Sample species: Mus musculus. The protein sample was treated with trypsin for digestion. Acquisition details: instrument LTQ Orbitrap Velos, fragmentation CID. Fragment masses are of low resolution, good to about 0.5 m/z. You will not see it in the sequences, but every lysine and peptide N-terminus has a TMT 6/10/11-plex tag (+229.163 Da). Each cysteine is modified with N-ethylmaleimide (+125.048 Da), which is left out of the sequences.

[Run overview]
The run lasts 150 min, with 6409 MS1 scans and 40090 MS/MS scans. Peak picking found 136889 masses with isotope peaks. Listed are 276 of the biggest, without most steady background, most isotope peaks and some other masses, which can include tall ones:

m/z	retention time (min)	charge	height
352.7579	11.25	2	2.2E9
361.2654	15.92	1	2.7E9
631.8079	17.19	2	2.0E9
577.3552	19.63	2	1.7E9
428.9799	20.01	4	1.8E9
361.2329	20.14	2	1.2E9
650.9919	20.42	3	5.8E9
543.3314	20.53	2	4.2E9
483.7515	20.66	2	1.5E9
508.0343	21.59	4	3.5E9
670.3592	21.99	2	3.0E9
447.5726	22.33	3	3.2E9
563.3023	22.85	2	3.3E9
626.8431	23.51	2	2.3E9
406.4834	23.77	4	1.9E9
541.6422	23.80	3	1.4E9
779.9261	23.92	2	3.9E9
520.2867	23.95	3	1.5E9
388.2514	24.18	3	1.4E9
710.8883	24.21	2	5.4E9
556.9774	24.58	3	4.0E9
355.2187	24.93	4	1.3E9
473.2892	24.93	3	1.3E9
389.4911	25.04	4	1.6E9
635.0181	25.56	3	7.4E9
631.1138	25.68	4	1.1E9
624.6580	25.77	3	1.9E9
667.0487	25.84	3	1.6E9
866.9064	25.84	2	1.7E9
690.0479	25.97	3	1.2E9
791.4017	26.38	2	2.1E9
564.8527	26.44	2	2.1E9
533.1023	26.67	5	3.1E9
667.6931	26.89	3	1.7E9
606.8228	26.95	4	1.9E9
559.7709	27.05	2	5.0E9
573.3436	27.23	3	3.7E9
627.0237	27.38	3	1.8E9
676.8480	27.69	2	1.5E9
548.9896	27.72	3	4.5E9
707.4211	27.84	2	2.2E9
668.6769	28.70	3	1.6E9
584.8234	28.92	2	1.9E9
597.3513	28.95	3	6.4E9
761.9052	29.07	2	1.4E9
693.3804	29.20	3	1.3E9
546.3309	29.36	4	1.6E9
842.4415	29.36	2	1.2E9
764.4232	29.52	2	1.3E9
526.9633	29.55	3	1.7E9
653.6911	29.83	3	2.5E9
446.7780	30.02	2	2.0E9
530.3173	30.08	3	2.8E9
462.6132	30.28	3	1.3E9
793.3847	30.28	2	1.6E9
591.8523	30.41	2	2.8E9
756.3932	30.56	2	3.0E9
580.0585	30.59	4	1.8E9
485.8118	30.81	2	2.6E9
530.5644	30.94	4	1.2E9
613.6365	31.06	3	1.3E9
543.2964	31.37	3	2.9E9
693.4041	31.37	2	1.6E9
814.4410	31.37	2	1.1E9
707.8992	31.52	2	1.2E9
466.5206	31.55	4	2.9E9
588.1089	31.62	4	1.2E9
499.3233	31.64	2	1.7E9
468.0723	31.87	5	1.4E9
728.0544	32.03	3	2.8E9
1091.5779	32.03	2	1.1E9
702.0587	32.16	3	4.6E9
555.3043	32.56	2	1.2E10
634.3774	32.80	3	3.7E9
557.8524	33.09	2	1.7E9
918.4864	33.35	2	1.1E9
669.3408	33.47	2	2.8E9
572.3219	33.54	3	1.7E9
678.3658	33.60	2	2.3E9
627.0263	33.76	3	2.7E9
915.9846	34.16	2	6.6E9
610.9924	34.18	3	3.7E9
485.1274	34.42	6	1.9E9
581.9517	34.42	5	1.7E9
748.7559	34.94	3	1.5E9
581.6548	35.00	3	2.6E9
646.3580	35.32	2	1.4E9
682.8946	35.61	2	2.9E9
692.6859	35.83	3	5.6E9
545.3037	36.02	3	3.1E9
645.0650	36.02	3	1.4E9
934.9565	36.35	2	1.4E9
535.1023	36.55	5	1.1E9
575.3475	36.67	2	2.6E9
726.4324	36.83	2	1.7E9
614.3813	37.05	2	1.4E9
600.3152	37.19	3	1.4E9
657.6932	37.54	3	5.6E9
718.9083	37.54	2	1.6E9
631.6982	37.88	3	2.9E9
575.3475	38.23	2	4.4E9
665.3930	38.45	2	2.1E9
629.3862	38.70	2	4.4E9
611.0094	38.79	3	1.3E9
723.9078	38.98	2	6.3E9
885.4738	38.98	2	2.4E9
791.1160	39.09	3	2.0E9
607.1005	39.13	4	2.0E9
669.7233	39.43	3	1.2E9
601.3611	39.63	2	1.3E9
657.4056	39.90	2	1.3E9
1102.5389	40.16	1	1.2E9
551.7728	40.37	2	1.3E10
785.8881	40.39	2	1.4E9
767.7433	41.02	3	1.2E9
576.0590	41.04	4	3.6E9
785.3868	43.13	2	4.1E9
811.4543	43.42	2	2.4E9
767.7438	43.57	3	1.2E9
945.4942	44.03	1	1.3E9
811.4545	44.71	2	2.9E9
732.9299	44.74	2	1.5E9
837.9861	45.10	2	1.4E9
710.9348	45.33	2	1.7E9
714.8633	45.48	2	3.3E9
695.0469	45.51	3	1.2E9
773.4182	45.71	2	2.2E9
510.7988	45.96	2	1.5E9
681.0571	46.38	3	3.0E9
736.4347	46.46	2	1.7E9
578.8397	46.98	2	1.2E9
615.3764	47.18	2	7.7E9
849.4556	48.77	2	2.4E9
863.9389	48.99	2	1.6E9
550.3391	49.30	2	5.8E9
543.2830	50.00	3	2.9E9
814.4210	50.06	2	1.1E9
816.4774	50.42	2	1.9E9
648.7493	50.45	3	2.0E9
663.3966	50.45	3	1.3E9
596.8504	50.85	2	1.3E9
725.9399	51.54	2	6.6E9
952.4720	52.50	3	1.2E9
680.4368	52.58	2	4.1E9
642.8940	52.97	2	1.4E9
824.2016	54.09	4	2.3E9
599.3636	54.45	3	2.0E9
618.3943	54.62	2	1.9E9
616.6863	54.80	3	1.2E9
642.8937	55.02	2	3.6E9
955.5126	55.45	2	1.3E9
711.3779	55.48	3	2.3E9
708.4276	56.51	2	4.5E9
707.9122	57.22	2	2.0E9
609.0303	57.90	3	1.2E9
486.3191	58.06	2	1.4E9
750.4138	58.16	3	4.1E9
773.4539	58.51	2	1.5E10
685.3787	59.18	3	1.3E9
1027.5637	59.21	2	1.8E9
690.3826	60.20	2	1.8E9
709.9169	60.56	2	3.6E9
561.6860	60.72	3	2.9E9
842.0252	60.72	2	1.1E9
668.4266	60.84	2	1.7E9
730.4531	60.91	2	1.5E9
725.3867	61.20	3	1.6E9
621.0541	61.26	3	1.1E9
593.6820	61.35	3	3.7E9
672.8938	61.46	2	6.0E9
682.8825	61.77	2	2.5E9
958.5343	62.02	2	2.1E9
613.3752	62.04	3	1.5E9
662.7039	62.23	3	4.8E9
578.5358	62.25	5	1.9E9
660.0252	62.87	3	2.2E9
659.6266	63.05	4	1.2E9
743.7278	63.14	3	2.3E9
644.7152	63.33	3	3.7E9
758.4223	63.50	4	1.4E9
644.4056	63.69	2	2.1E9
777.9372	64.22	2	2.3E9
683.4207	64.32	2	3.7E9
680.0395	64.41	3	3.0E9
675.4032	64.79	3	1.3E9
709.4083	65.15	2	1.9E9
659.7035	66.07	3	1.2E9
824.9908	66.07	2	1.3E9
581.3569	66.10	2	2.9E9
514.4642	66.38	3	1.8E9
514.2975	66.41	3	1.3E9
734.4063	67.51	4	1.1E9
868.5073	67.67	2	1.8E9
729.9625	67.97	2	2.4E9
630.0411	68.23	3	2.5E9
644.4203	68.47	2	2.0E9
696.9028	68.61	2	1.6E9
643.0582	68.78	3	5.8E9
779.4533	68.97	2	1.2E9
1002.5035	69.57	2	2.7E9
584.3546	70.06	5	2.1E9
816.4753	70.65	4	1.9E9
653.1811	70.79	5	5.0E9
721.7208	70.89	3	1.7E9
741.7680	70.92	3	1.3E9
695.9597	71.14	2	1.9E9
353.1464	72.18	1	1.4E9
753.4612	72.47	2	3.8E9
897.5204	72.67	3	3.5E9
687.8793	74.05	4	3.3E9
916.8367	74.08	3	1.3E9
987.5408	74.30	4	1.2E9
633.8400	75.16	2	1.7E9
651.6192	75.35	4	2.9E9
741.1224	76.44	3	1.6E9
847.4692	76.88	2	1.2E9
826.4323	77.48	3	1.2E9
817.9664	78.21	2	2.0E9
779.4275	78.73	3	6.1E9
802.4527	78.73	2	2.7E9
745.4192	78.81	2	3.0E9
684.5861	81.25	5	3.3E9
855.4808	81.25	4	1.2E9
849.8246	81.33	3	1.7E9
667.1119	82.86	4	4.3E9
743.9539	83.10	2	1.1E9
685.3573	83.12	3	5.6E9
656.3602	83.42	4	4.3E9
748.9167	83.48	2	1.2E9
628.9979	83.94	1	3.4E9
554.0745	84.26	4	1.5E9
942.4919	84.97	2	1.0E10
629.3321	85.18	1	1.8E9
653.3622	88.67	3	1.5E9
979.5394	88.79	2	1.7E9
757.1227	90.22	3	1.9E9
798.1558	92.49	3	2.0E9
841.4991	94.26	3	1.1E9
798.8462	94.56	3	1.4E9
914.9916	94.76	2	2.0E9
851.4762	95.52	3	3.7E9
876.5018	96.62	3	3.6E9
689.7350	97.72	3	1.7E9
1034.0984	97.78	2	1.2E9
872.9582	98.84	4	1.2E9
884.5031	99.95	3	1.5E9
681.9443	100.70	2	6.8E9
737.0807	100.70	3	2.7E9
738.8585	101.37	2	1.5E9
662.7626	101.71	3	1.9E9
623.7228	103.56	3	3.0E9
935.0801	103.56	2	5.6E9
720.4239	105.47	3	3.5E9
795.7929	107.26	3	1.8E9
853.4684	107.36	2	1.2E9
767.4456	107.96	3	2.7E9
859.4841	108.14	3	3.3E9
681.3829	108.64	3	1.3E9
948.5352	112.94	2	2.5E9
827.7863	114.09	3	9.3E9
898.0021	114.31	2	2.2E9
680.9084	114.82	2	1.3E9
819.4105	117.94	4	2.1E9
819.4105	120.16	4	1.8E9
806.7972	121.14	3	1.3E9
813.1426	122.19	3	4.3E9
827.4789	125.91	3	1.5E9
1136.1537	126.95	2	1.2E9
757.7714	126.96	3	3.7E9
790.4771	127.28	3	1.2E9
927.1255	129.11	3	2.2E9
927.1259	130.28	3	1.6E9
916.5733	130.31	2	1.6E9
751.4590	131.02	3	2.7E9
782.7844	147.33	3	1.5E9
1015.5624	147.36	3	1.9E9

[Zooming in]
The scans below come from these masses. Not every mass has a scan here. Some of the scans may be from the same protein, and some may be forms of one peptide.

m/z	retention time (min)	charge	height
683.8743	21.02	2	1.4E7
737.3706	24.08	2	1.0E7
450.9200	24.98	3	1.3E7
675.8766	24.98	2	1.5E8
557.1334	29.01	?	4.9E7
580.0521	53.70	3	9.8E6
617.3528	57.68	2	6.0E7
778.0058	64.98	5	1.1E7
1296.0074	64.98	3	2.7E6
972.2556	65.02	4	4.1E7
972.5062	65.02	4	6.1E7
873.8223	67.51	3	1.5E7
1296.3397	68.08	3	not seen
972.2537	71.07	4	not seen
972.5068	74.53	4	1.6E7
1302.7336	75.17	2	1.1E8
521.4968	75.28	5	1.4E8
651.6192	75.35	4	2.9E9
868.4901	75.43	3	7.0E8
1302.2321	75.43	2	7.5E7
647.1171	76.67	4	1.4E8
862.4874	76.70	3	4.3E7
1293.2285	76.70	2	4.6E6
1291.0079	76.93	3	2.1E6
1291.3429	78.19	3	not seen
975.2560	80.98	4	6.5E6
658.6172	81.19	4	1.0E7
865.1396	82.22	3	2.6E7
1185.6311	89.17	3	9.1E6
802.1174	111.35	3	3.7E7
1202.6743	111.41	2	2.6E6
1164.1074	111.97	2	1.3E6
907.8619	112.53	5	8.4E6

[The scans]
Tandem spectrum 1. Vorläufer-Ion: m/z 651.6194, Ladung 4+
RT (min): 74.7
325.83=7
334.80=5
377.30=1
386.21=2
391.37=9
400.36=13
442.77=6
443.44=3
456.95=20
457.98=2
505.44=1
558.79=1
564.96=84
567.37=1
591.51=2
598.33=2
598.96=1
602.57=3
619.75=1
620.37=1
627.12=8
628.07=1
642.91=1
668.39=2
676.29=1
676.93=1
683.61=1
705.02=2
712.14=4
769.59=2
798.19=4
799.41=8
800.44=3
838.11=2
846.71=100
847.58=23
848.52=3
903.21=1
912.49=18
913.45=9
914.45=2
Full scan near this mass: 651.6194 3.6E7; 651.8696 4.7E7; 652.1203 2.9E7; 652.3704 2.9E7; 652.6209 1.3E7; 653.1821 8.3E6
Match: HTVTMIPGDGIGPELMLHVK
Confidence in the match: 99%
Source protein: Isocitrate dehydrogenase [NAD] subunit gamma 1, mitochondrial (Idh3g, P70404)
Matched peaks: 627.12 -> y9++, 712.14 -> y11++, 798.19 -> y13++, 846.71 -> y14++, 564.96 -> y14+++, 602.57 -> y15+++, 334.80 -> b4++, 799.41 -> b5, 400.36 -> b5++, 912.49 -> b6, 456.95 -> b6++, 391.37 -> b5-H2O++, 800.44 -> b5 isotope, 913.45 -> b6 isotope

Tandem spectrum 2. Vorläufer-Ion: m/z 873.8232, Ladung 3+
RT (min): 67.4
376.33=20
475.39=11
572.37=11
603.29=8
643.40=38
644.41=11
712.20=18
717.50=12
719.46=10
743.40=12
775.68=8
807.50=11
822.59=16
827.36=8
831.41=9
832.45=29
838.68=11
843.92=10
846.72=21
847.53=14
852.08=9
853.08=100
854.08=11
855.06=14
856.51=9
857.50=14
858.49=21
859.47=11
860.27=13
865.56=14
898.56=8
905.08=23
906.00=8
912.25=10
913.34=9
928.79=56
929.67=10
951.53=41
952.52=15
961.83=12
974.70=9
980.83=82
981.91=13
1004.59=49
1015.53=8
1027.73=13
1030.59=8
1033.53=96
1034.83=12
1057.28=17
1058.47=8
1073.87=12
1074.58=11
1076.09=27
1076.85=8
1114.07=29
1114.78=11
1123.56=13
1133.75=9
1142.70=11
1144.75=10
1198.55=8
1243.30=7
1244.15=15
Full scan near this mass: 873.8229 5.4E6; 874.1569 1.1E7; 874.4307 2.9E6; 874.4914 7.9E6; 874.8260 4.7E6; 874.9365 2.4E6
Match: HTVTM(+15.99)IPGDGIGPELMLHVK
Confidence in the match: 80%
Not ruled out: HTVTMIPGDGIGPELM(+15.99)LHVK [10%]
Source protein: Isocitrate dehydrogenase [NAD] subunit gamma 1, mitochondrial (Idh3g, P70404)
Matched peaks, assuming the first: 376.33 -> y1, 475.39 -> y2, 856.51 -> y5, 846.72 -> y14++, 928.79 -> b6, 1004.59 -> b17++, 951.53 -> y6-H2O, 929.67 -> b6 isotope, 952.52 -> y6-H2O isotope

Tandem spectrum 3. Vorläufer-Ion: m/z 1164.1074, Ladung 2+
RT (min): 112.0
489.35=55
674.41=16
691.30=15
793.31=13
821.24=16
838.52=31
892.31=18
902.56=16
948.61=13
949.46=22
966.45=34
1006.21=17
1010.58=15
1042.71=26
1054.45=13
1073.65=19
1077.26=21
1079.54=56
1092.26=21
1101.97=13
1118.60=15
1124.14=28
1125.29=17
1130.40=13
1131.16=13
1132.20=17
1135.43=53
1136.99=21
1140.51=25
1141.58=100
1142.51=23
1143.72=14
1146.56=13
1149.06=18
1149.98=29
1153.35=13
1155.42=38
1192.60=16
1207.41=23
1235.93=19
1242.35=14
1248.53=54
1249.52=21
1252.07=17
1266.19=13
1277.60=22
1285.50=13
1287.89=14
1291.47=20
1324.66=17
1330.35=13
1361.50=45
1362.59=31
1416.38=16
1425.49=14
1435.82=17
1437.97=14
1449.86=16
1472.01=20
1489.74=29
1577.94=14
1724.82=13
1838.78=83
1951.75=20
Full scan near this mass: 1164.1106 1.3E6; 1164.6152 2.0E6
Match: CYEAANEILQFSDLK
Confidence in the match: 99%
Source protein: Erythroid differentiation-related factor 1 (Edrf1, Q6GQV7)
Matched peaks: 489.35 -> y2, 691.30 -> y4, 838.52 -> y5, 966.45 -> y6, 1079.54 -> y7, 1192.60 -> y8, 1435.82 -> y10, 1577.94 -> y12, 821.24 -> b4, 892.31 -> b5, 1135.43 -> b7, 1248.53 -> b8, 1361.50 -> b9, 1838.78 -> b13, 1951.75 -> b14, 674.41 -> y4-NH3, 949.46 -> y6-NH3, 793.31 -> a4, 1489.74 -> b10 or y11-NH3, 1155.42 -> p-H2O++, 1249.52 -> b8 isotope, 1362.59 -> b9 isotope

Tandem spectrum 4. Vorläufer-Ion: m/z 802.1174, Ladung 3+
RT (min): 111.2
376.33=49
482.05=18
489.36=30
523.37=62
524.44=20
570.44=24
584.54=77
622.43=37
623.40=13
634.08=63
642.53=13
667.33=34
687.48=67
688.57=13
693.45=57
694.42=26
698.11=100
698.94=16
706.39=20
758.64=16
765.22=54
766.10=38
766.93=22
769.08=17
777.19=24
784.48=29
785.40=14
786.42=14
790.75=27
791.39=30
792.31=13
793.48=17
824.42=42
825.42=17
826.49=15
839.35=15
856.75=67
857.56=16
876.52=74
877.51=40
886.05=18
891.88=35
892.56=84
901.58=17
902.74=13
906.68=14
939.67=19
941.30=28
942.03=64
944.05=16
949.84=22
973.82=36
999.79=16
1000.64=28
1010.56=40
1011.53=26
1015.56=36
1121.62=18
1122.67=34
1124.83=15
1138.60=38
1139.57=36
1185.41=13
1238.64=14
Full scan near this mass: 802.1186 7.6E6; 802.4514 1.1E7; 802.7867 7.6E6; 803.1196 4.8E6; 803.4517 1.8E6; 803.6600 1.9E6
Match: FSELVAPGHVQWMAVFK
Confidence in the match: 99%
Source protein: Serine/threonine-protein kinase MRCK beta (Cdc42bpb, Q7TT50)
Matched peaks: 376.33 -> y1, 523.37 -> y2, 622.43 -> y3, 693.45 -> y4, 824.42 -> y5, 1010.56 -> y6, 1138.60 -> y7, 765.22 -> y11++, 906.68 -> y14++, 706.39 -> b4, 876.52 -> b6, 584.54 -> b9++, 634.08 -> b10++, 698.11 -> b11++, 856.75 -> b13++, 891.88 -> b14++, 1121.62 -> y7-NH3, 524.44 -> y2 isotope, 623.40 -> y3 isotope, 694.42 -> y4 isotope, 825.42 -> y5 isotope, 877.51 -> b6 isotope, 1011.53 -> y6 isotope

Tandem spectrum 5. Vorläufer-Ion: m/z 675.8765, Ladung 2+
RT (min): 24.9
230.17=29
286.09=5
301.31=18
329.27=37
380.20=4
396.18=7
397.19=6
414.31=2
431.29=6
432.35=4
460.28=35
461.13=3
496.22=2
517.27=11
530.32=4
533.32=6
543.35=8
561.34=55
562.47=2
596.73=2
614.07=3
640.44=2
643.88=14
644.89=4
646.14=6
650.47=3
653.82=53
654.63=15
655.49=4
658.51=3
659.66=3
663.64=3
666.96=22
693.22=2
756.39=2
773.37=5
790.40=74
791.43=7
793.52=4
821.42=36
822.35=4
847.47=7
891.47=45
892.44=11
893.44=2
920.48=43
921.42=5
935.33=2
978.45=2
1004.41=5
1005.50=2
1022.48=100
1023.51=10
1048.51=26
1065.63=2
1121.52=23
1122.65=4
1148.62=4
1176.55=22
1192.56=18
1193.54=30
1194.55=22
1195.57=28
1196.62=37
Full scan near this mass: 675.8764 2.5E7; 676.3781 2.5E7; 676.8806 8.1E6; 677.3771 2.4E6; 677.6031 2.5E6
Match: VMTPYVQQR
Confidence in the match: 99%
Source protein: Membrane progesterone receptor epsilon (Paqr9, Q6TCG2)
Matched peaks: 431.29 -> y3, 530.32 -> y4, 790.40 -> y6, 891.47 -> y7, 1022.48 -> y8, 329.27 -> b1, 460.28 -> b2, 561.34 -> b3, 658.51 -> b4, 821.42 -> b5, 920.48 -> b6, 1048.51 -> b7, 1176.55 -> b8, 286.09 -> y2-NH3, 773.37 -> y6-NH3, 1004.41 -> y8-H2O, 543.35 -> b3-H2O, 640.44 -> b4-H2O, 301.31 -> a1, 533.32 -> a3, 793.52 -> a5, 1148.62 -> a8, 666.96 -> p-H2O++, 461.13 -> b2 isotope, 562.47 -> b3 isotope, 791.43 -> y6 isotope, 822.35 -> b5 isotope, 892.44 -> y7 isotope, 921.42 -> b6 isotope, 1023.51 -> y8 isotope

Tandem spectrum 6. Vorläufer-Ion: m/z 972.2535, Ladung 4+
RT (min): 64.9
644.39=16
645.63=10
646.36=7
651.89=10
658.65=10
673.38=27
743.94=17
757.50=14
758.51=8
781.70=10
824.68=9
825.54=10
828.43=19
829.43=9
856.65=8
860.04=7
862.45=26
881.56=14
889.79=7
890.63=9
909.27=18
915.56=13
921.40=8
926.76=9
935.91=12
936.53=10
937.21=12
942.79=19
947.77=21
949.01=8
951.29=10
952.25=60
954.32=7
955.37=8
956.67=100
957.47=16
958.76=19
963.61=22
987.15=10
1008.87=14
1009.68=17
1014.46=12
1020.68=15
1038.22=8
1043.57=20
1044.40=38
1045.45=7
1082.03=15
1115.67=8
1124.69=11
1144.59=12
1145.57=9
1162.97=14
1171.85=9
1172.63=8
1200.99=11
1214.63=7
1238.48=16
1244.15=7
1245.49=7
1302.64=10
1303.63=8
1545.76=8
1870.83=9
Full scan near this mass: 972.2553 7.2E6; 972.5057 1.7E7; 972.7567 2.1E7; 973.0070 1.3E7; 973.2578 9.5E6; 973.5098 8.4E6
Match: KAVLASM(+15.99)DNENMHTPDIGGQGTTSQAIQDIIR
Confidence in the match: 90%
Not ruled out: KAVLASMDNENM(+15.99)HTPDIGGQGTTSQAIQDIIR [10%]
Source protein: Isocitrate dehydrogenase [NAD] subunit gamma 1, mitochondrial (Idh3g, P70404)
Matched peaks, assuming the first: 644.39 -> y5, 828.43 -> y7, 956.67 -> y8, 1043.57 -> y9, 1144.59 -> y10, 1302.64 -> y12, 651.89 -> y12++, 935.91 -> y18++, 646.36 -> b8++, 824.68 -> b11++, 958.76 -> b13++, 1171.85 -> b17++, 781.70 -> b17+++, 862.45 -> b20+++, 757.50 -> y6 or b3, 957.47 -> y8 isotope, 1145.57 -> y10 isotope, 1303.63 -> y12 isotope

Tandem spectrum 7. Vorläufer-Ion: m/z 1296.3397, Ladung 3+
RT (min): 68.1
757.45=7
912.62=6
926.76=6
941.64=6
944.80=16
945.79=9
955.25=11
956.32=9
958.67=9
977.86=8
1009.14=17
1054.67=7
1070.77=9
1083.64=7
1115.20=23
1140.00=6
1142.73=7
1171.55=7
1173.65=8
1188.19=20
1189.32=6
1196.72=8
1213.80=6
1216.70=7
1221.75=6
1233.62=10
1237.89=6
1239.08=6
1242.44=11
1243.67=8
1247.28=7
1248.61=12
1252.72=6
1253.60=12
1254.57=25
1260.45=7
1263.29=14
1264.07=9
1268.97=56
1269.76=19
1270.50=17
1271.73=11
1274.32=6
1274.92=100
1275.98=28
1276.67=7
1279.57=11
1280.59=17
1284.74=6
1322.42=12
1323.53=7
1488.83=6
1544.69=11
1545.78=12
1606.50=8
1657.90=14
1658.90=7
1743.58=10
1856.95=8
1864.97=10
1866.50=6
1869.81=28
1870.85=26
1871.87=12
Match: KAVLASMDNENM(+15.99)HTPDIGGQGTTSQAIQDIIR with an M+1 precursor
Confidence in the match: 80%
Source protein: Isocitrate dehydrogenase [NAD] subunit gamma 1, mitochondrial (Idh3g, P70404), if the peptide is right
Matched peaks: 1544.69 -> y15, 1657.90 -> y16, 1869.81 -> y18, 1054.67 -> y20++, 941.64 -> b5, 1274.92 -> b8, 958.67 -> b13++, 1009.14 -> b14++, 1115.20 -> b16++, 1171.55 -> b17++, 1743.58 -> b29++, 1284.74 -> y12-H2O, 1142.73 -> b7-NH3, 1275.98 -> b8 isotope, 1545.78 -> y15 isotope, 1658.90 -> y16 isotope, 1870.85 -> y18 isotope

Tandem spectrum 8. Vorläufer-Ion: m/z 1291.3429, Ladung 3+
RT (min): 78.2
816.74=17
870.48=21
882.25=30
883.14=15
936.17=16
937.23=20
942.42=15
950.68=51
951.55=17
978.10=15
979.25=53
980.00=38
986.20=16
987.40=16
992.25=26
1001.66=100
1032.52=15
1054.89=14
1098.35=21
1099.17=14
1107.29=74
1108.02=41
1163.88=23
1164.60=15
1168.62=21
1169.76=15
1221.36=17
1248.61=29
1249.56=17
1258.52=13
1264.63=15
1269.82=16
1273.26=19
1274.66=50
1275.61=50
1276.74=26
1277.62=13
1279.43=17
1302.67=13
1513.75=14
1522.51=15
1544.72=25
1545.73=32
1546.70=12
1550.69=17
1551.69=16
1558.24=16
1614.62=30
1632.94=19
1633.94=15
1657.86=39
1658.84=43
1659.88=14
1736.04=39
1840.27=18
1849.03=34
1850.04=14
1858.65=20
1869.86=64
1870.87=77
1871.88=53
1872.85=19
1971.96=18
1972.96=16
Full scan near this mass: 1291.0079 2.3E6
Match: KAVLASMDNEN(+0.98)MHTPDIGGQGTTSQAIQDIIR with an M+1 precursor
Confidence in the match: 50%
Not ruled out: KAVLASMDN(+0.98)ENMHTPDIGGQGTTSQAIQDIIR with an M+1 precursor [25%]; KAVLASMDNENMHTPDIGGQ(+0.98)GTTSQAIQDIIR with an M+1 precursor [5%]
Source protein: Isocitrate dehydrogenase [NAD] subunit gamma 1, mitochondrial (Idh3g, P70404)
Matched peaks, assuming the first: 1302.67 -> y12, 1544.72 -> y15, 1657.86 -> y16, 1869.86 -> y18, 986.20 -> y19++, 1054.89 -> y20++, 870.48 -> b4, 1274.66 -> b8, 1001.66 -> b14++, 1107.29 -> b16++, 1163.88 -> b17++, 1221.36 -> b19++, 1522.51 -> b25++, 1614.62 -> b27++, 1736.04 -> b29++, 1849.03 -> b31++, 1168.62 -> y22-H2O++, 1275.61 -> b8 isotope, 1658.84 -> y16 isotope, 1870.87 -> y18 isotope

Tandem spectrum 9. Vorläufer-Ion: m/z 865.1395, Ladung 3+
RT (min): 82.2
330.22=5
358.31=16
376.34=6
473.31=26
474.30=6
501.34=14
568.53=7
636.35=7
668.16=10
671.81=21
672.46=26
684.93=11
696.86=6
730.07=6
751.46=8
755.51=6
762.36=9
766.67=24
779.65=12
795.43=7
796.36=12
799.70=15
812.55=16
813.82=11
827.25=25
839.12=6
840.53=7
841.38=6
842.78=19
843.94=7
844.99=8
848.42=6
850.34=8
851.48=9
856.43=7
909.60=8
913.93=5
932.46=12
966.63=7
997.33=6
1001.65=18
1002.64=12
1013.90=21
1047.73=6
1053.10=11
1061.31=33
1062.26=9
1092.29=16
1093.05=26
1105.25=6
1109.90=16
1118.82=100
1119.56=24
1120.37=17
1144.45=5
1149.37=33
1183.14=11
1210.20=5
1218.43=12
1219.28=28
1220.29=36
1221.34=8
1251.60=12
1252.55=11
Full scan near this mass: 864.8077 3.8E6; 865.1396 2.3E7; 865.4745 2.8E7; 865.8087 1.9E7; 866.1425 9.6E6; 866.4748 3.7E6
Match: QPLYEFEDCLGGGKPK
Confidence in the match: 90%
Source protein: Ubiquitin-like modifier-activating enzyme ATG7 (Atg7, Q9D906)
Matched peaks: 376.34 -> y1, 473.31 -> y2, 1001.65 -> y6, 501.34 -> y6++, 671.81 -> y8++, 932.46 -> y12++, 1013.90 -> y13++, 1118.82 -> y15++, 568.53 -> b3, 1251.60 -> b8, 1061.31 -> b14++, 812.55 -> y3-H2O, 1119.56 -> b7-NH3, 844.99 -> b12-H2O++, 330.22 -> a1, 358.31 -> b1 or y1-H2O, 1109.90 -> b15++ or y15-H2O++, 474.30 -> y2 isotope, 1002.64 -> y6 isotope, 1120.37 -> b7-NH3 isotope, 1252.55 -> b8 isotope

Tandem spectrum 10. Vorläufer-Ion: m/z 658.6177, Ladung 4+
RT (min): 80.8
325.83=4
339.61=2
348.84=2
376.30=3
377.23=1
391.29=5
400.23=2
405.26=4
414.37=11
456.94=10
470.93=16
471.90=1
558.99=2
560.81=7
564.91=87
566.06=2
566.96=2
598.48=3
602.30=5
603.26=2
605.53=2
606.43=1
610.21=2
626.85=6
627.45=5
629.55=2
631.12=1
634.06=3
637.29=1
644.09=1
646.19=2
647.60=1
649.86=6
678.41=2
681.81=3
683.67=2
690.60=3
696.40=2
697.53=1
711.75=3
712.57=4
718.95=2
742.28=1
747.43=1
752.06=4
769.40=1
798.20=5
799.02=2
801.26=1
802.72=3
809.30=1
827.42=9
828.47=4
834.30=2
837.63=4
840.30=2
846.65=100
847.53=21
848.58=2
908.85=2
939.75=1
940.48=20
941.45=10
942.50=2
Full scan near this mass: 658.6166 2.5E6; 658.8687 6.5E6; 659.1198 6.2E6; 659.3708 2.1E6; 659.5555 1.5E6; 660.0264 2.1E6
Match: HTVT(+27.99)MIPGDGIGPELMLHVK
Confidence in the match: 50%
Not ruled out: HT(+27.99)VTMIPGDGIGPELMLHVK [40%]
Source protein: Isocitrate dehydrogenase [NAD] subunit gamma 1, mitochondrial (Idh3g, P70404)
Matched peaks, assuming the first: 376.30 -> y1, 798.20 -> y13++, 846.65 -> y14++, 564.91 -> y14+++, 348.84 -> b4++, 827.42 -> b5, 414.37 -> b5++, 940.48 -> b6, 470.93 -> b6++, 634.06 -> b10++, 690.60 -> b11++, 828.47 -> b5 isotope, 941.45 -> b6 isotope

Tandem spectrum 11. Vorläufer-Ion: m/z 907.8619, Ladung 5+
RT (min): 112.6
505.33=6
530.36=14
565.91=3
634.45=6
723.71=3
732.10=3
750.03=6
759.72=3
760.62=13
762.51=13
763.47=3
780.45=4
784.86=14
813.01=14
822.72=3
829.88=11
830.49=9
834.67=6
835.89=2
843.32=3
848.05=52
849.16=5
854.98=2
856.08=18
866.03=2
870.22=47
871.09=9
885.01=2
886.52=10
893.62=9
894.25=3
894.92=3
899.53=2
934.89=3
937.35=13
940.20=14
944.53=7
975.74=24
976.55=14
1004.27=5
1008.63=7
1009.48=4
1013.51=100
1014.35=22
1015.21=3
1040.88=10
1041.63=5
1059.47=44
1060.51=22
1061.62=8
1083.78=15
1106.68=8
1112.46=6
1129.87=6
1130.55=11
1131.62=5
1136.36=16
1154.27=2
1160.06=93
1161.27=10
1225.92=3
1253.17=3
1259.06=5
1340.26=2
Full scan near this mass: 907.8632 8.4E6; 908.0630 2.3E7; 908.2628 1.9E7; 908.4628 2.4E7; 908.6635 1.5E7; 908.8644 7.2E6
Match: MISNPTNFNHVAHMGPGDGMQVLMDLPLSAAPTVQEEK
Confidence in the match: 90%
Source protein: Serine/threonine-protein kinase MRCK beta (Cdc42bpb, Q7TT50)
Matched peaks: 505.33 -> y2, 634.45 -> y3, 762.51 -> y4, 1059.47 -> y7, 530.36 -> y7++, 1130.55 -> y8, 893.62 -> b23+++, 937.35 -> b24+++, 975.74 -> b25+++, 1013.51 -> b26+++, 843.32 -> y5-H2O, 944.53 -> y6-H2O, 763.47 -> y4 isotope, 1060.51 -> y7 isotope, 1131.62 -> y8 isotope

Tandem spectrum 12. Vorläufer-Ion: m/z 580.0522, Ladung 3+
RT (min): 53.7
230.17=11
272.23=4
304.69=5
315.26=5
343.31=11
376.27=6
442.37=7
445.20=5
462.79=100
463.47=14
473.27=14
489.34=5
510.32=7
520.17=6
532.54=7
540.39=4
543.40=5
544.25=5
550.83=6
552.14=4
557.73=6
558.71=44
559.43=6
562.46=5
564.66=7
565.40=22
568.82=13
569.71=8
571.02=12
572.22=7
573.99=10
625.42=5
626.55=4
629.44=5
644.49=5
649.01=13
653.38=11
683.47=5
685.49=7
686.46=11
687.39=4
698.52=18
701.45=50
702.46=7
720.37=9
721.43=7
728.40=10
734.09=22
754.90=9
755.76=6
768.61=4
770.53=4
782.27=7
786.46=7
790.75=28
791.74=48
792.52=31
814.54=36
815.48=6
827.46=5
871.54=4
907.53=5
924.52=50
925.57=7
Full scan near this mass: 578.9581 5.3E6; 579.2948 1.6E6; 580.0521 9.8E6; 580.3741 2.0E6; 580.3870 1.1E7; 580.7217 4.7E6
Match: LVTTGIPVVKPR
Confidence in the match: 99%
Source protein: Bridge-like lipid transfer protein family member 2 (Bltp2, Q5SYL3)
Matched peaks: 272.23 -> y2, 629.44 -> y3, 728.40 -> y4, 924.52 -> y6, 462.79 -> y6++, 649.01 -> y10++, 698.52 -> y11++, 343.31 -> b1, 442.37 -> b2, 543.40 -> b3, 644.49 -> b4, 701.45 -> b5, 814.54 -> b6, 734.09 -> b10++, 683.47 -> b5-H2O, 702.46 -> b5 isotope, 815.48 -> b6 isotope, 925.57 -> y6 isotope

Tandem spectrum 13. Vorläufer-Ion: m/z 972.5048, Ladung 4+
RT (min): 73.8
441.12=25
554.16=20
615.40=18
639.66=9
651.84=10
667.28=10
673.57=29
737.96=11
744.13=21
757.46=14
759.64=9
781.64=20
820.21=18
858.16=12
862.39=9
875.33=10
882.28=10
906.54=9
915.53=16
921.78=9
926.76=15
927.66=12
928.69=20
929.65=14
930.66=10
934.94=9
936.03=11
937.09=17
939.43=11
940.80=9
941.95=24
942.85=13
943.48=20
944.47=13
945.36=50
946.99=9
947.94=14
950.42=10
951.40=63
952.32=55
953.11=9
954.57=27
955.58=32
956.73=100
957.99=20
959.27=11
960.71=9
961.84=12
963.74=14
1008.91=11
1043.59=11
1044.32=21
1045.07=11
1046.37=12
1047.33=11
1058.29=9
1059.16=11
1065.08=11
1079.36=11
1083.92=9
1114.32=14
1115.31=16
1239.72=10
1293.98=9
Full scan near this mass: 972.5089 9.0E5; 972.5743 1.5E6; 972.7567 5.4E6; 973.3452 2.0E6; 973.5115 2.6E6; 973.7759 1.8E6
Match: unknown

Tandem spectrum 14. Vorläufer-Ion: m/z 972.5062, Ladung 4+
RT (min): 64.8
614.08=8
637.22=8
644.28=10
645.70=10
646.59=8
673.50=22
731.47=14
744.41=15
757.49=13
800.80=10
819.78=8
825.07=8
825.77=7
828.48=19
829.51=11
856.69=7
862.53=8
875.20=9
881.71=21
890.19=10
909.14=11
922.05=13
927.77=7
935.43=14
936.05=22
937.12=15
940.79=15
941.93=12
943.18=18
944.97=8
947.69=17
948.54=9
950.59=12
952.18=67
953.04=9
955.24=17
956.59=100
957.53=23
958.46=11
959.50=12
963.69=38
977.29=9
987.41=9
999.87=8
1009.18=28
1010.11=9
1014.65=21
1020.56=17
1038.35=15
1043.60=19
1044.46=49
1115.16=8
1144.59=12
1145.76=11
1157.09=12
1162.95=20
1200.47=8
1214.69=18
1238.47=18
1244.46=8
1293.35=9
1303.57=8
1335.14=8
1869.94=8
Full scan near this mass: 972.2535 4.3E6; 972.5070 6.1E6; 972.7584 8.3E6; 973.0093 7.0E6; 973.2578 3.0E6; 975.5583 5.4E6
Match: KAVLASM(+15.99)DNENMHTPDIGGQGTTSQAIQDIIR with an M+1 precursor
Confidence in the match: 90%
Source protein: Isocitrate dehydrogenase [NAD] subunit gamma 1, mitochondrial (Idh3g, P70404)
Matched peaks: 644.28 -> y5, 828.48 -> y7, 956.59 -> y8, 1043.60 -> y9, 1144.59 -> y10, 1869.94 -> y18, 935.43 -> y18++, 890.19 -> b12++, 1009.18 -> b14++, 1115.16 -> b16++, 819.78 -> b19+++, 757.49 -> y6 or b3, 1200.47 -> b18++ or b30+++, 957.53 -> y8 isotope, 1145.76 -> y10 isotope

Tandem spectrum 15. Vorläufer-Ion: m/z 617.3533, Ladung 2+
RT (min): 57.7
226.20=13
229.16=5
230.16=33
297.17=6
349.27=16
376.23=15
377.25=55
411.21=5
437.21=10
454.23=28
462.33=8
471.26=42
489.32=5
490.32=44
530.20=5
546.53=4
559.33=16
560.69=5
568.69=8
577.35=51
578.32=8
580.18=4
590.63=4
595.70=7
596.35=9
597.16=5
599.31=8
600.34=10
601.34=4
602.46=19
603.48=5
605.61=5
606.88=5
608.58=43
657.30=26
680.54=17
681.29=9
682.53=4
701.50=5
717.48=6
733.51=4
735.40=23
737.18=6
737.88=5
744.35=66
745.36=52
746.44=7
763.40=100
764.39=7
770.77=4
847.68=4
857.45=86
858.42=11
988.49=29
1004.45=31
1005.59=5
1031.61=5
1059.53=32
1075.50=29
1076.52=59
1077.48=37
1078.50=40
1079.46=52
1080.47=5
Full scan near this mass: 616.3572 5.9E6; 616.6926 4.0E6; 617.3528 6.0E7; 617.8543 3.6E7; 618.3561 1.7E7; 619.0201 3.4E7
Match: FLSWPQAR
Confidence in the match: 99%
Source protein: Transmembrane protein 176B (Tmem176b, Q9R1Q6)
Matched peaks: 471.26 -> y4, 657.30 -> y5, 744.35 -> y6, 857.45 -> y7, 377.25 -> b1, 490.32 -> b2, 577.35 -> b3, 763.40 -> b4, 988.49 -> b6, 1059.53 -> b7, 229.16 -> y2-NH3, 454.23 -> y4-NH3, 559.33 -> b3-H2O, 349.27 -> a1, 462.33 -> a2, 735.40 -> a4, 1031.61 -> a7, 608.58 -> p-H2O++, 578.32 -> b3 isotope, 764.39 -> b4 isotope, 858.42 -> y7 isotope

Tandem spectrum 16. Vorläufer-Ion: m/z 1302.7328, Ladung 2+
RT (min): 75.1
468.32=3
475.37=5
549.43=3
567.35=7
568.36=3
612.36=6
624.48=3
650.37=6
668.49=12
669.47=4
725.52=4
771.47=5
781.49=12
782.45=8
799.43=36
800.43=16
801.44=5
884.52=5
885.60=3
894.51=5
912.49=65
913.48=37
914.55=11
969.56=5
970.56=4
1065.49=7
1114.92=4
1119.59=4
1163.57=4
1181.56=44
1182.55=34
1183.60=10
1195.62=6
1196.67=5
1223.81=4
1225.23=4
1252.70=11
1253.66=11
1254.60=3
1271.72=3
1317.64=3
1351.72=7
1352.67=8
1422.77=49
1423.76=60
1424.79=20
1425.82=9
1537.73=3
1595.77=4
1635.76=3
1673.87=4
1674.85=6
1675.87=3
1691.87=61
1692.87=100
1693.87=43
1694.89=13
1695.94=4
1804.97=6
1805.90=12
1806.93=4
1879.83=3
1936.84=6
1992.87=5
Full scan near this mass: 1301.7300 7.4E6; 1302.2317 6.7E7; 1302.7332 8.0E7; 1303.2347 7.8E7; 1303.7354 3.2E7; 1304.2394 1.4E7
Match: HTVTMIPGDGIGPELMLHVK with an M+1 precursor
Confidence in the match: 99%
Source protein: Isocitrate dehydrogenase [NAD] subunit gamma 1, mitochondrial (Idh3g, P70404)
Matched peaks: 475.37 -> y2, 612.36 -> y3, 725.52 -> y4, 969.56 -> y6, 1195.62 -> y8, 1252.70 -> y9, 1422.77 -> y11, 1537.73 -> y12, 1691.87 -> y14, 1804.97 -> y15, 468.32 -> b2, 567.35 -> b3, 668.49 -> b4, 799.43 -> b5, 912.49 -> b6, 1181.56 -> b9, 1351.72 -> b11, 1673.87 -> y14-H2O, 1674.85 -> y14-NH3, 549.43 -> b3-H2O, 650.37 -> b4-H2O, 781.49 -> b5-H2O, 894.51 -> b6-H2O, 1163.57 -> b9-H2O, 771.47 -> a5, 884.52 -> a6, 568.36 -> b3 isotope, 669.47 -> b4 isotope, 782.45 -> b5-H2O isotope, 800.43 -> b5 isotope, 913.48 -> b6 isotope, 1182.55 -> b9 isotope, 1196.67 -> y8 isotope, 1352.67 -> b11 isotope, 1675.87 -> y14-NH3 isotope

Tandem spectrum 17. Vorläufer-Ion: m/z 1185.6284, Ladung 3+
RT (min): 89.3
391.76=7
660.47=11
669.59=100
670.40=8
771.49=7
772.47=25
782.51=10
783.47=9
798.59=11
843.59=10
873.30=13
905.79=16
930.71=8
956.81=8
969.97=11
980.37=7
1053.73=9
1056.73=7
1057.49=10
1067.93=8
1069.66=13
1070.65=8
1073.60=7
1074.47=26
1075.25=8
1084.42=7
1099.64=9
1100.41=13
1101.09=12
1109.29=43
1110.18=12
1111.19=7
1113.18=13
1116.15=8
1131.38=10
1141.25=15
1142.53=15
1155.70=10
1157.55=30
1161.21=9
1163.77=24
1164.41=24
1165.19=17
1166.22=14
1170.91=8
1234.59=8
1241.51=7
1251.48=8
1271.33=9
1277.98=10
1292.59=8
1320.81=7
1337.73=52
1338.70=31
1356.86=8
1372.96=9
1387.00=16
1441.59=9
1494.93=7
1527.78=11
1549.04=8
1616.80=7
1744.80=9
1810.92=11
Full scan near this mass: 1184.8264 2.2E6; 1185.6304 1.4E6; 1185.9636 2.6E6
Match: SALTIQLIQNHFVDEYDPTIEDSYRK with an M+1 precursor
Confidence in the match: 30%
Source protein: GTPase HRas (Hras, Q61411) (or a close relative), if the peptide is right
Matched peaks: 782.51 -> y4, 391.76 -> y4++, 1337.73 -> y9, 669.59 -> y9++, 1744.80 -> y12, 930.71 -> y13++, 980.37 -> y14++, 1053.73 -> y15++, 843.59 -> b6, 956.81 -> b7, 1069.66 -> b8, 798.59 -> b12++, 905.79 -> b14++, 969.97 -> b15++, 1109.29 -> b17++, 1157.55 -> b18++, 1387.00 -> b22++, 1113.18 -> y16-H2O++, 1070.65 -> b8 isotope, 1338.70 -> y9 isotope

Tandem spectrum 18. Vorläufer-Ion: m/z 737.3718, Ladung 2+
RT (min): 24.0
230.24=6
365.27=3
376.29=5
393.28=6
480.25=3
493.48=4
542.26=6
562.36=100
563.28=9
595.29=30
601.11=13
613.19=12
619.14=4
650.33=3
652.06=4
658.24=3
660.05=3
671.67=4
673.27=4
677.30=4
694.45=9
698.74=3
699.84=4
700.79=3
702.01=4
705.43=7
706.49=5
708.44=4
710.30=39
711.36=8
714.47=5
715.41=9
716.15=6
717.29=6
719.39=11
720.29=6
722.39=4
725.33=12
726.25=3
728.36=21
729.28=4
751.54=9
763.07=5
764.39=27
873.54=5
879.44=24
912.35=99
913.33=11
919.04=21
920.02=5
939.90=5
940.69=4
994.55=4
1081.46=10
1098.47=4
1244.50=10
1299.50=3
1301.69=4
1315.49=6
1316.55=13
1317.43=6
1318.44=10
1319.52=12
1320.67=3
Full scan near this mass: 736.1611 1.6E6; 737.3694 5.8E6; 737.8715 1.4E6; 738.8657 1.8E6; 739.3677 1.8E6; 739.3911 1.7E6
Match: YSDDSDWK
Confidence in the match: 99%
Source protein: Transmembrane protein 176B (Tmem176b, Q9R1Q6)
Matched peaks: 376.29 -> y1, 562.36 -> y2, 677.30 -> y3, 764.39 -> y4, 879.44 -> y5, 994.55 -> y6, 1081.46 -> y7, 393.28 -> b1, 480.25 -> b2, 595.29 -> b3, 710.30 -> b4, 912.35 -> b6, 1098.47 -> b7, 365.27 -> a1, 728.36 -> p-H2O++, 563.28 -> y2 isotope, 711.36 -> b4 isotope, 913.33 -> b6 isotope

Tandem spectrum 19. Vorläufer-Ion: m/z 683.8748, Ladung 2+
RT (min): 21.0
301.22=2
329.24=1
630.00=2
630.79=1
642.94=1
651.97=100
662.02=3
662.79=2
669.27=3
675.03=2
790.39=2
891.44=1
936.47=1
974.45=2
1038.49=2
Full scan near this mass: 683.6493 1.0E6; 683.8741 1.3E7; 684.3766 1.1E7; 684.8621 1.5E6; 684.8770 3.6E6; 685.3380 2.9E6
Against scan 5, the neutral mass is about 16.00 Da heavier. Shared peaks include scan 5's b1 and y6. Shifted by that mass: scan 5's b6 to 936.47, y8 to 1038.49.
Match: VM(+15.99)TPYVQQR
Confidence in the match: 90%
Source protein: Membrane progesterone receptor epsilon (Paqr9, Q6TCG2)
Matched peaks: 790.39 -> y6, 1038.49 -> y8, 329.24 -> b1, 936.47 -> b6, 301.22 -> a1

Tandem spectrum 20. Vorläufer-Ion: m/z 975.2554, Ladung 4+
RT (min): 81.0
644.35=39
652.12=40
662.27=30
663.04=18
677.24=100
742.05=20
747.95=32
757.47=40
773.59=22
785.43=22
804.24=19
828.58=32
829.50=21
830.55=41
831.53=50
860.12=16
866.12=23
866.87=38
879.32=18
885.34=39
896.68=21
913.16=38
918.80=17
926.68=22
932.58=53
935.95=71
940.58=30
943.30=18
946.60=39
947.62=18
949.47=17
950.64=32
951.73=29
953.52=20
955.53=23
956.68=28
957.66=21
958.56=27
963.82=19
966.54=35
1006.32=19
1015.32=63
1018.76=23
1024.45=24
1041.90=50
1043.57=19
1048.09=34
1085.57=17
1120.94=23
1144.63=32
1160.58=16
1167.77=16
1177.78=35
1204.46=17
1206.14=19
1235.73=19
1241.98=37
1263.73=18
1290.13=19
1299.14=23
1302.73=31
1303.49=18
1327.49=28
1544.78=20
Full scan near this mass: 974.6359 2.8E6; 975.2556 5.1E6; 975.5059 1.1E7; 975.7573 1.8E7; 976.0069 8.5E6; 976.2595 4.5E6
Relative to scan 6, the neutral mass is about 12.01 Da heavier. The peaks in common include that scan's y5, y7, y8, y9, y10 and y18++. Shifted by that mass, divided by the ion's charge: scan 6's b11++ to 830.55, b17++ to 1177.78.
Match: KAVLAS(+27.99)MDNENMHTPDIGGQGTTSQAIQDIIR
Confidence in the match: 70%
Source protein: Isocitrate dehydrogenase [NAD] subunit gamma 1, mitochondrial (Idh3g, P70404), if the peptide is right
Matched peaks: 644.35 -> y5, 757.47 -> y6, 828.58 -> y7, 956.68 -> y8, 1043.57 -> y9, 1144.63 -> y10, 1544.78 -> y15, 935.95 -> y18++, 773.59 -> b10++, 830.55 -> b11++, 1120.94 -> b16++, 747.95 -> b16+++, 1177.78 -> b17++, 1206.14 -> b18++, 1327.49 -> b21++, 885.34 -> b21+++, 1024.45 -> b25+++, 652.12 -> b8++ or y12++, 785.43 -> b17+++ or y22+++, 866.12 -> y24+++ or b20+++, 1048.09 -> y29+++ or b26+++, 1241.98 -> y23++ or b31+++, 1302.73 -> y12 or b8, 957.66 -> y8 isotope

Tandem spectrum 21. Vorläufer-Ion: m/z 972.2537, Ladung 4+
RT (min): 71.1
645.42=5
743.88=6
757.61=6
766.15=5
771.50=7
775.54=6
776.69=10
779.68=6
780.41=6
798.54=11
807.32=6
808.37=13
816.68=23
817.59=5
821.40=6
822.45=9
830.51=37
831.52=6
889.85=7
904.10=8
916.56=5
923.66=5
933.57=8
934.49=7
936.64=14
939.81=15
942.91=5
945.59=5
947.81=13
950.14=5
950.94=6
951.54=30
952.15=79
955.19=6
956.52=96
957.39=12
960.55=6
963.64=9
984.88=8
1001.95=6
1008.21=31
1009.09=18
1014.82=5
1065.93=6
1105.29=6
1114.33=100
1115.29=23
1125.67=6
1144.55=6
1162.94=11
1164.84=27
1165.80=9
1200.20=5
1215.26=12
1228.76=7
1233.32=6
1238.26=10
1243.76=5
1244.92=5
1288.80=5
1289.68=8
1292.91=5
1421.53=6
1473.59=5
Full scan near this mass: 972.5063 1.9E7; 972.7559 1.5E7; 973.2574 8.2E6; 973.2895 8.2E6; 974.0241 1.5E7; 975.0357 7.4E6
Match: KAVLASMDNENM(+15.99)HTPDIGGQGTTSQAIQDIIR
Confidence in the match: 60%
Not ruled out: KAVLASM(+15.99)DNENMHTPDIGGQGTTSQAIQDIIR [30%]
Source protein: Isocitrate dehydrogenase [NAD] subunit gamma 1, mitochondrial (Idh3g, P70404)
Matched peaks, assuming the first: 956.52 -> y8, 1144.55 -> y10, 816.68 -> b11++, 1238.26 -> b31+++, 923.66 -> b5-H2O, 957.39 -> y8 isotope

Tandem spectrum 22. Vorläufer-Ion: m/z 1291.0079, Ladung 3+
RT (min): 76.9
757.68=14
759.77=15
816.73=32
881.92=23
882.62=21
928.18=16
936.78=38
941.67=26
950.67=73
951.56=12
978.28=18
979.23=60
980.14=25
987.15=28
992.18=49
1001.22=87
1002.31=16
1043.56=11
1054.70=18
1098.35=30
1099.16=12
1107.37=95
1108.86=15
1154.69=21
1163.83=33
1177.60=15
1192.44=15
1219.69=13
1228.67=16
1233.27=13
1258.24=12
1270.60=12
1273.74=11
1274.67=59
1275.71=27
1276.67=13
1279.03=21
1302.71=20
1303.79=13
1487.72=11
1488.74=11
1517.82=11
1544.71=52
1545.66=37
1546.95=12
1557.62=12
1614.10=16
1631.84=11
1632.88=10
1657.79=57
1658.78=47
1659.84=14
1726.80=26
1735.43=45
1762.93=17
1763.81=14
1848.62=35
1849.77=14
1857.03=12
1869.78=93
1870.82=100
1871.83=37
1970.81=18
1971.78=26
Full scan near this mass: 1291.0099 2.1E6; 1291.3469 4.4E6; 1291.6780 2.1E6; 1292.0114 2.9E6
Match: KAVLASMDNENMHTPDIGGQGTTSQAIQDIIR with an M+1 precursor
Confidence in the match: 98%
Source protein: Isocitrate dehydrogenase [NAD] subunit gamma 1, mitochondrial (Idh3g, P70404)
Matched peaks: 1043.56 -> y9, 1302.71 -> y12, 1487.72 -> y14, 1544.71 -> y15, 1657.79 -> y16, 1869.78 -> y18, 1970.81 -> y19, 1054.70 -> y20++, 941.67 -> b5, 1274.67 -> b8, 1517.82 -> b10, 1631.84 -> b11, 816.73 -> b11++, 1762.93 -> b12, 881.92 -> b12++, 950.67 -> b13++, 1107.37 -> b16++, 1163.83 -> b17++, 1192.44 -> b18++, 1614.10 -> b27++, 1735.43 -> b29++, 1848.62 -> b31++, 1228.67 -> y11-NH3, 1154.69 -> b17-H2O++, 1001.22 -> b14++ or y28+++, 1557.62 -> y29++ or b26++, 1726.80 -> b29-NH3++ or b29-H2O++, 1275.71 -> b8 isotope, 1303.79 -> y12 isotope, 1488.74 -> y14 isotope, 1545.66 -> y15 isotope, 1632.88 -> b11 isotope, 1658.78 -> y16 isotope, 1763.81 -> b12 isotope, 1870.82 -> y18 isotope, 1971.78 -> y19 isotope

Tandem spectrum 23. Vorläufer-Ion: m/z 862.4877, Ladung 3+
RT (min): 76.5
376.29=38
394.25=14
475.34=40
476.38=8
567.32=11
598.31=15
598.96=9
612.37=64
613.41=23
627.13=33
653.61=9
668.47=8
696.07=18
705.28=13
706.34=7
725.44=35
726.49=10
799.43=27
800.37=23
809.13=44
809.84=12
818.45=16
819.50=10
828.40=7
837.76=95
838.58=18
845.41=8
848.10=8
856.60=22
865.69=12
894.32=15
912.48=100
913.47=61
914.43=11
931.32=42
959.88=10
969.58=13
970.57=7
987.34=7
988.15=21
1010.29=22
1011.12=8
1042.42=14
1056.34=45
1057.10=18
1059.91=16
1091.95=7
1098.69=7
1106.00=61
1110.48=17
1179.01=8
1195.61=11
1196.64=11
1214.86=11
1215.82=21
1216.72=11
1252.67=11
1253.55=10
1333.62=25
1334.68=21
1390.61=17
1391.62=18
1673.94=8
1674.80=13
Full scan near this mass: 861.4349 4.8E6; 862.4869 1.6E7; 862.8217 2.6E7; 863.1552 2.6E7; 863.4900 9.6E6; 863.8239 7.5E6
Relative to scan 1, this peptide measures about 18.01 Da lighter. The peaks in common include that scan's b5, b6 and y9++. Shifted by that mass, divided by the ion's charge: that scan's y14++ to 837.76.
Match: HTVTMIPGD(-18.01)GIGPELMLHVK
Confidence in the match: 85%
Source protein: Isocitrate dehydrogenase [NAD] subunit gamma 1, mitochondrial (Idh3g, P70404)
Matched peaks: 376.29 -> y1, 475.34 -> y2, 612.37 -> y3, 725.44 -> y4, 969.58 -> y6, 1098.69 -> y7, 1195.61 -> y8, 598.31 -> y8++, 1252.67 -> y9, 627.13 -> y9++, 1673.94 -> y14, 837.76 -> y14++, 894.32 -> y15++, 959.88 -> y16++, 1010.29 -> y17++, 1059.91 -> y18++, 1110.48 -> y19++, 567.32 -> b3, 668.47 -> b4, 799.43 -> b5, 912.48 -> b6, 1333.62 -> b11, 1390.61 -> b12, 696.07 -> b12++, 809.13 -> b14++, 865.69 -> b15++, 931.32 -> b16++, 987.34 -> b17++, 1056.34 -> b18++, 1106.00 -> b19++, 828.40 -> y14-H2O++, 476.38 -> y2 isotope, 613.41 -> y3 isotope, 726.49 -> y4 isotope, 913.47 -> b6 isotope, 970.57 -> y6 isotope, 1196.64 -> y8 isotope, 1253.55 -> y9 isotope, 1334.68 -> b11 isotope, 1391.62 -> b12 isotope

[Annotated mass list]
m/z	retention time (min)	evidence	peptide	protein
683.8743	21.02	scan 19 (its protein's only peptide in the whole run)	VM(+15.99)TPYVQQR	Paqr9 (rests on one peptide)
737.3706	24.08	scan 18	YSDDSDWK	Tmem176b
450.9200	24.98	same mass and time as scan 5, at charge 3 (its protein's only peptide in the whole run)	VMTPYVQQR	Paqr9 (rests on one peptide)
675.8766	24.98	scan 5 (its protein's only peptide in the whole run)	VMTPYVQQR	Paqr9 (rests on one peptide)
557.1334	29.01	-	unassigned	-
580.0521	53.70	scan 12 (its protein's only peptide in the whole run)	LVTTGIPVVKPR	Bltp2 (rests on one peptide)
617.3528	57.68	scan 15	FLSWPQAR	Tmem176b
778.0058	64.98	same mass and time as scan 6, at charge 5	KAVLASM(+15.99)DNENMHTPDIGGQGTTSQAIQDIIR (site uncertain)	Idh3g
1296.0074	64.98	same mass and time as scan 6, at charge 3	KAVLASM(+15.99)DNENMHTPDIGGQGTTSQAIQDIIR (site uncertain)	Idh3g
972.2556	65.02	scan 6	KAVLASM(+15.99)DNENMHTPDIGGQGTTSQAIQDIIR (site uncertain)	Idh3g
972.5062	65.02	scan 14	KAVLASM(+15.99)DNENMHTPDIGGQGTTSQAIQDIIR with an M+1 precursor	Idh3g
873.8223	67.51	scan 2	HTVTM(+15.99)IPGDGIGPELMLHVK (site uncertain)	Idh3g
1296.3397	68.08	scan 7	KAVLASMDNENM(+15.99)HTPDIGGQGTTSQAIQDIIR with an M+1 precursor (uncertain)	Idh3g, if the peptide is right
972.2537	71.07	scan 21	KAVLASMDNENM(+15.99)HTPDIGGQGTTSQAIQDIIR (site uncertain)	Idh3g
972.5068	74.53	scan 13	unassigned	-
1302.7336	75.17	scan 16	HTVTMIPGDGIGPELMLHVK with an M+1 precursor	Idh3g
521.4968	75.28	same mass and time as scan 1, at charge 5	HTVTMIPGDGIGPELMLHVK	Idh3g
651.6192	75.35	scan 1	HTVTMIPGDGIGPELMLHVK	Idh3g
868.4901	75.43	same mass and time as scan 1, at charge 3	HTVTMIPGDGIGPELMLHVK	Idh3g
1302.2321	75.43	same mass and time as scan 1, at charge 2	HTVTMIPGDGIGPELMLHVK	Idh3g
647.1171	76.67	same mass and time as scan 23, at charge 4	HTVTMIPGD(-18.01)GIGPELMLHVK	Idh3g
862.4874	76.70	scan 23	HTVTMIPGD(-18.01)GIGPELMLHVK	Idh3g
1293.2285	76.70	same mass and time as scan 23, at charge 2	HTVTMIPGD(-18.01)GIGPELMLHVK	Idh3g
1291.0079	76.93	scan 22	KAVLASMDNENMHTPDIGGQGTTSQAIQDIIR with an M+1 precursor	Idh3g
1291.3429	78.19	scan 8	KAVLASMDNEN(+0.98)MHTPDIGGQGTTSQAIQDIIR with an M+1 precursor (uncertain)	Idh3g
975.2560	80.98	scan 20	KAVLAS(+27.99)MDNENMHTPDIGGQGTTSQAIQDIIR (uncertain)	Idh3g, if the peptide is right
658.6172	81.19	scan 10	HTVT(+27.99)MIPGDGIGPELMLHVK (site uncertain)	Idh3g
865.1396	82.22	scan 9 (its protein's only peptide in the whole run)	QPLYEFEDCLGGGKPK	Atg7 (rests on one peptide)
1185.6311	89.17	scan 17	SALTIQLIQNHFVDEYDPTIEDSYRK with an M+1 precursor (only a guess)	Hras (or a close relative), if the peptide is right
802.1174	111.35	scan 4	FSELVAPGHVQWMAVFK	Cdc42bpb
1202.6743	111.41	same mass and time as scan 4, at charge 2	FSELVAPGHVQWMAVFK	Cdc42bpb
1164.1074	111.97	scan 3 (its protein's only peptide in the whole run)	CYEAANEILQFSDLK	Edrf1 (rests on one peptide)
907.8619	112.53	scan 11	MISNPTNFNHVAHMGPGDGMQVLMDLPLSAAPTVQEEK	Cdc42bpb

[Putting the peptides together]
- Scans 1, 2, 6, 8, 10, 14, 16, 21, 22 and 23: 2 peptides of Isocitrate dehydrogenase [NAD] subunit gamma 1, mitochondrial (Idh3g, P70404). These scans cover residues 55-74 and 350-381 of its 393 residues. Scans 7 and 20 may belong here too.
- Scans 4 and 11: 2 peptides of Serine/threonine-protein kinase MRCK beta (Cdc42bpb, Q7TT50). These scans cover residues 1369-1385 and 1584-1621 of its 1713 residues.
- Scans 15 and 18: 2 peptides of Transmembrane protein 176B (Tmem176b, Q9R1Q6). These scans cover residues 46-53 and 176-183 of its 263 residues.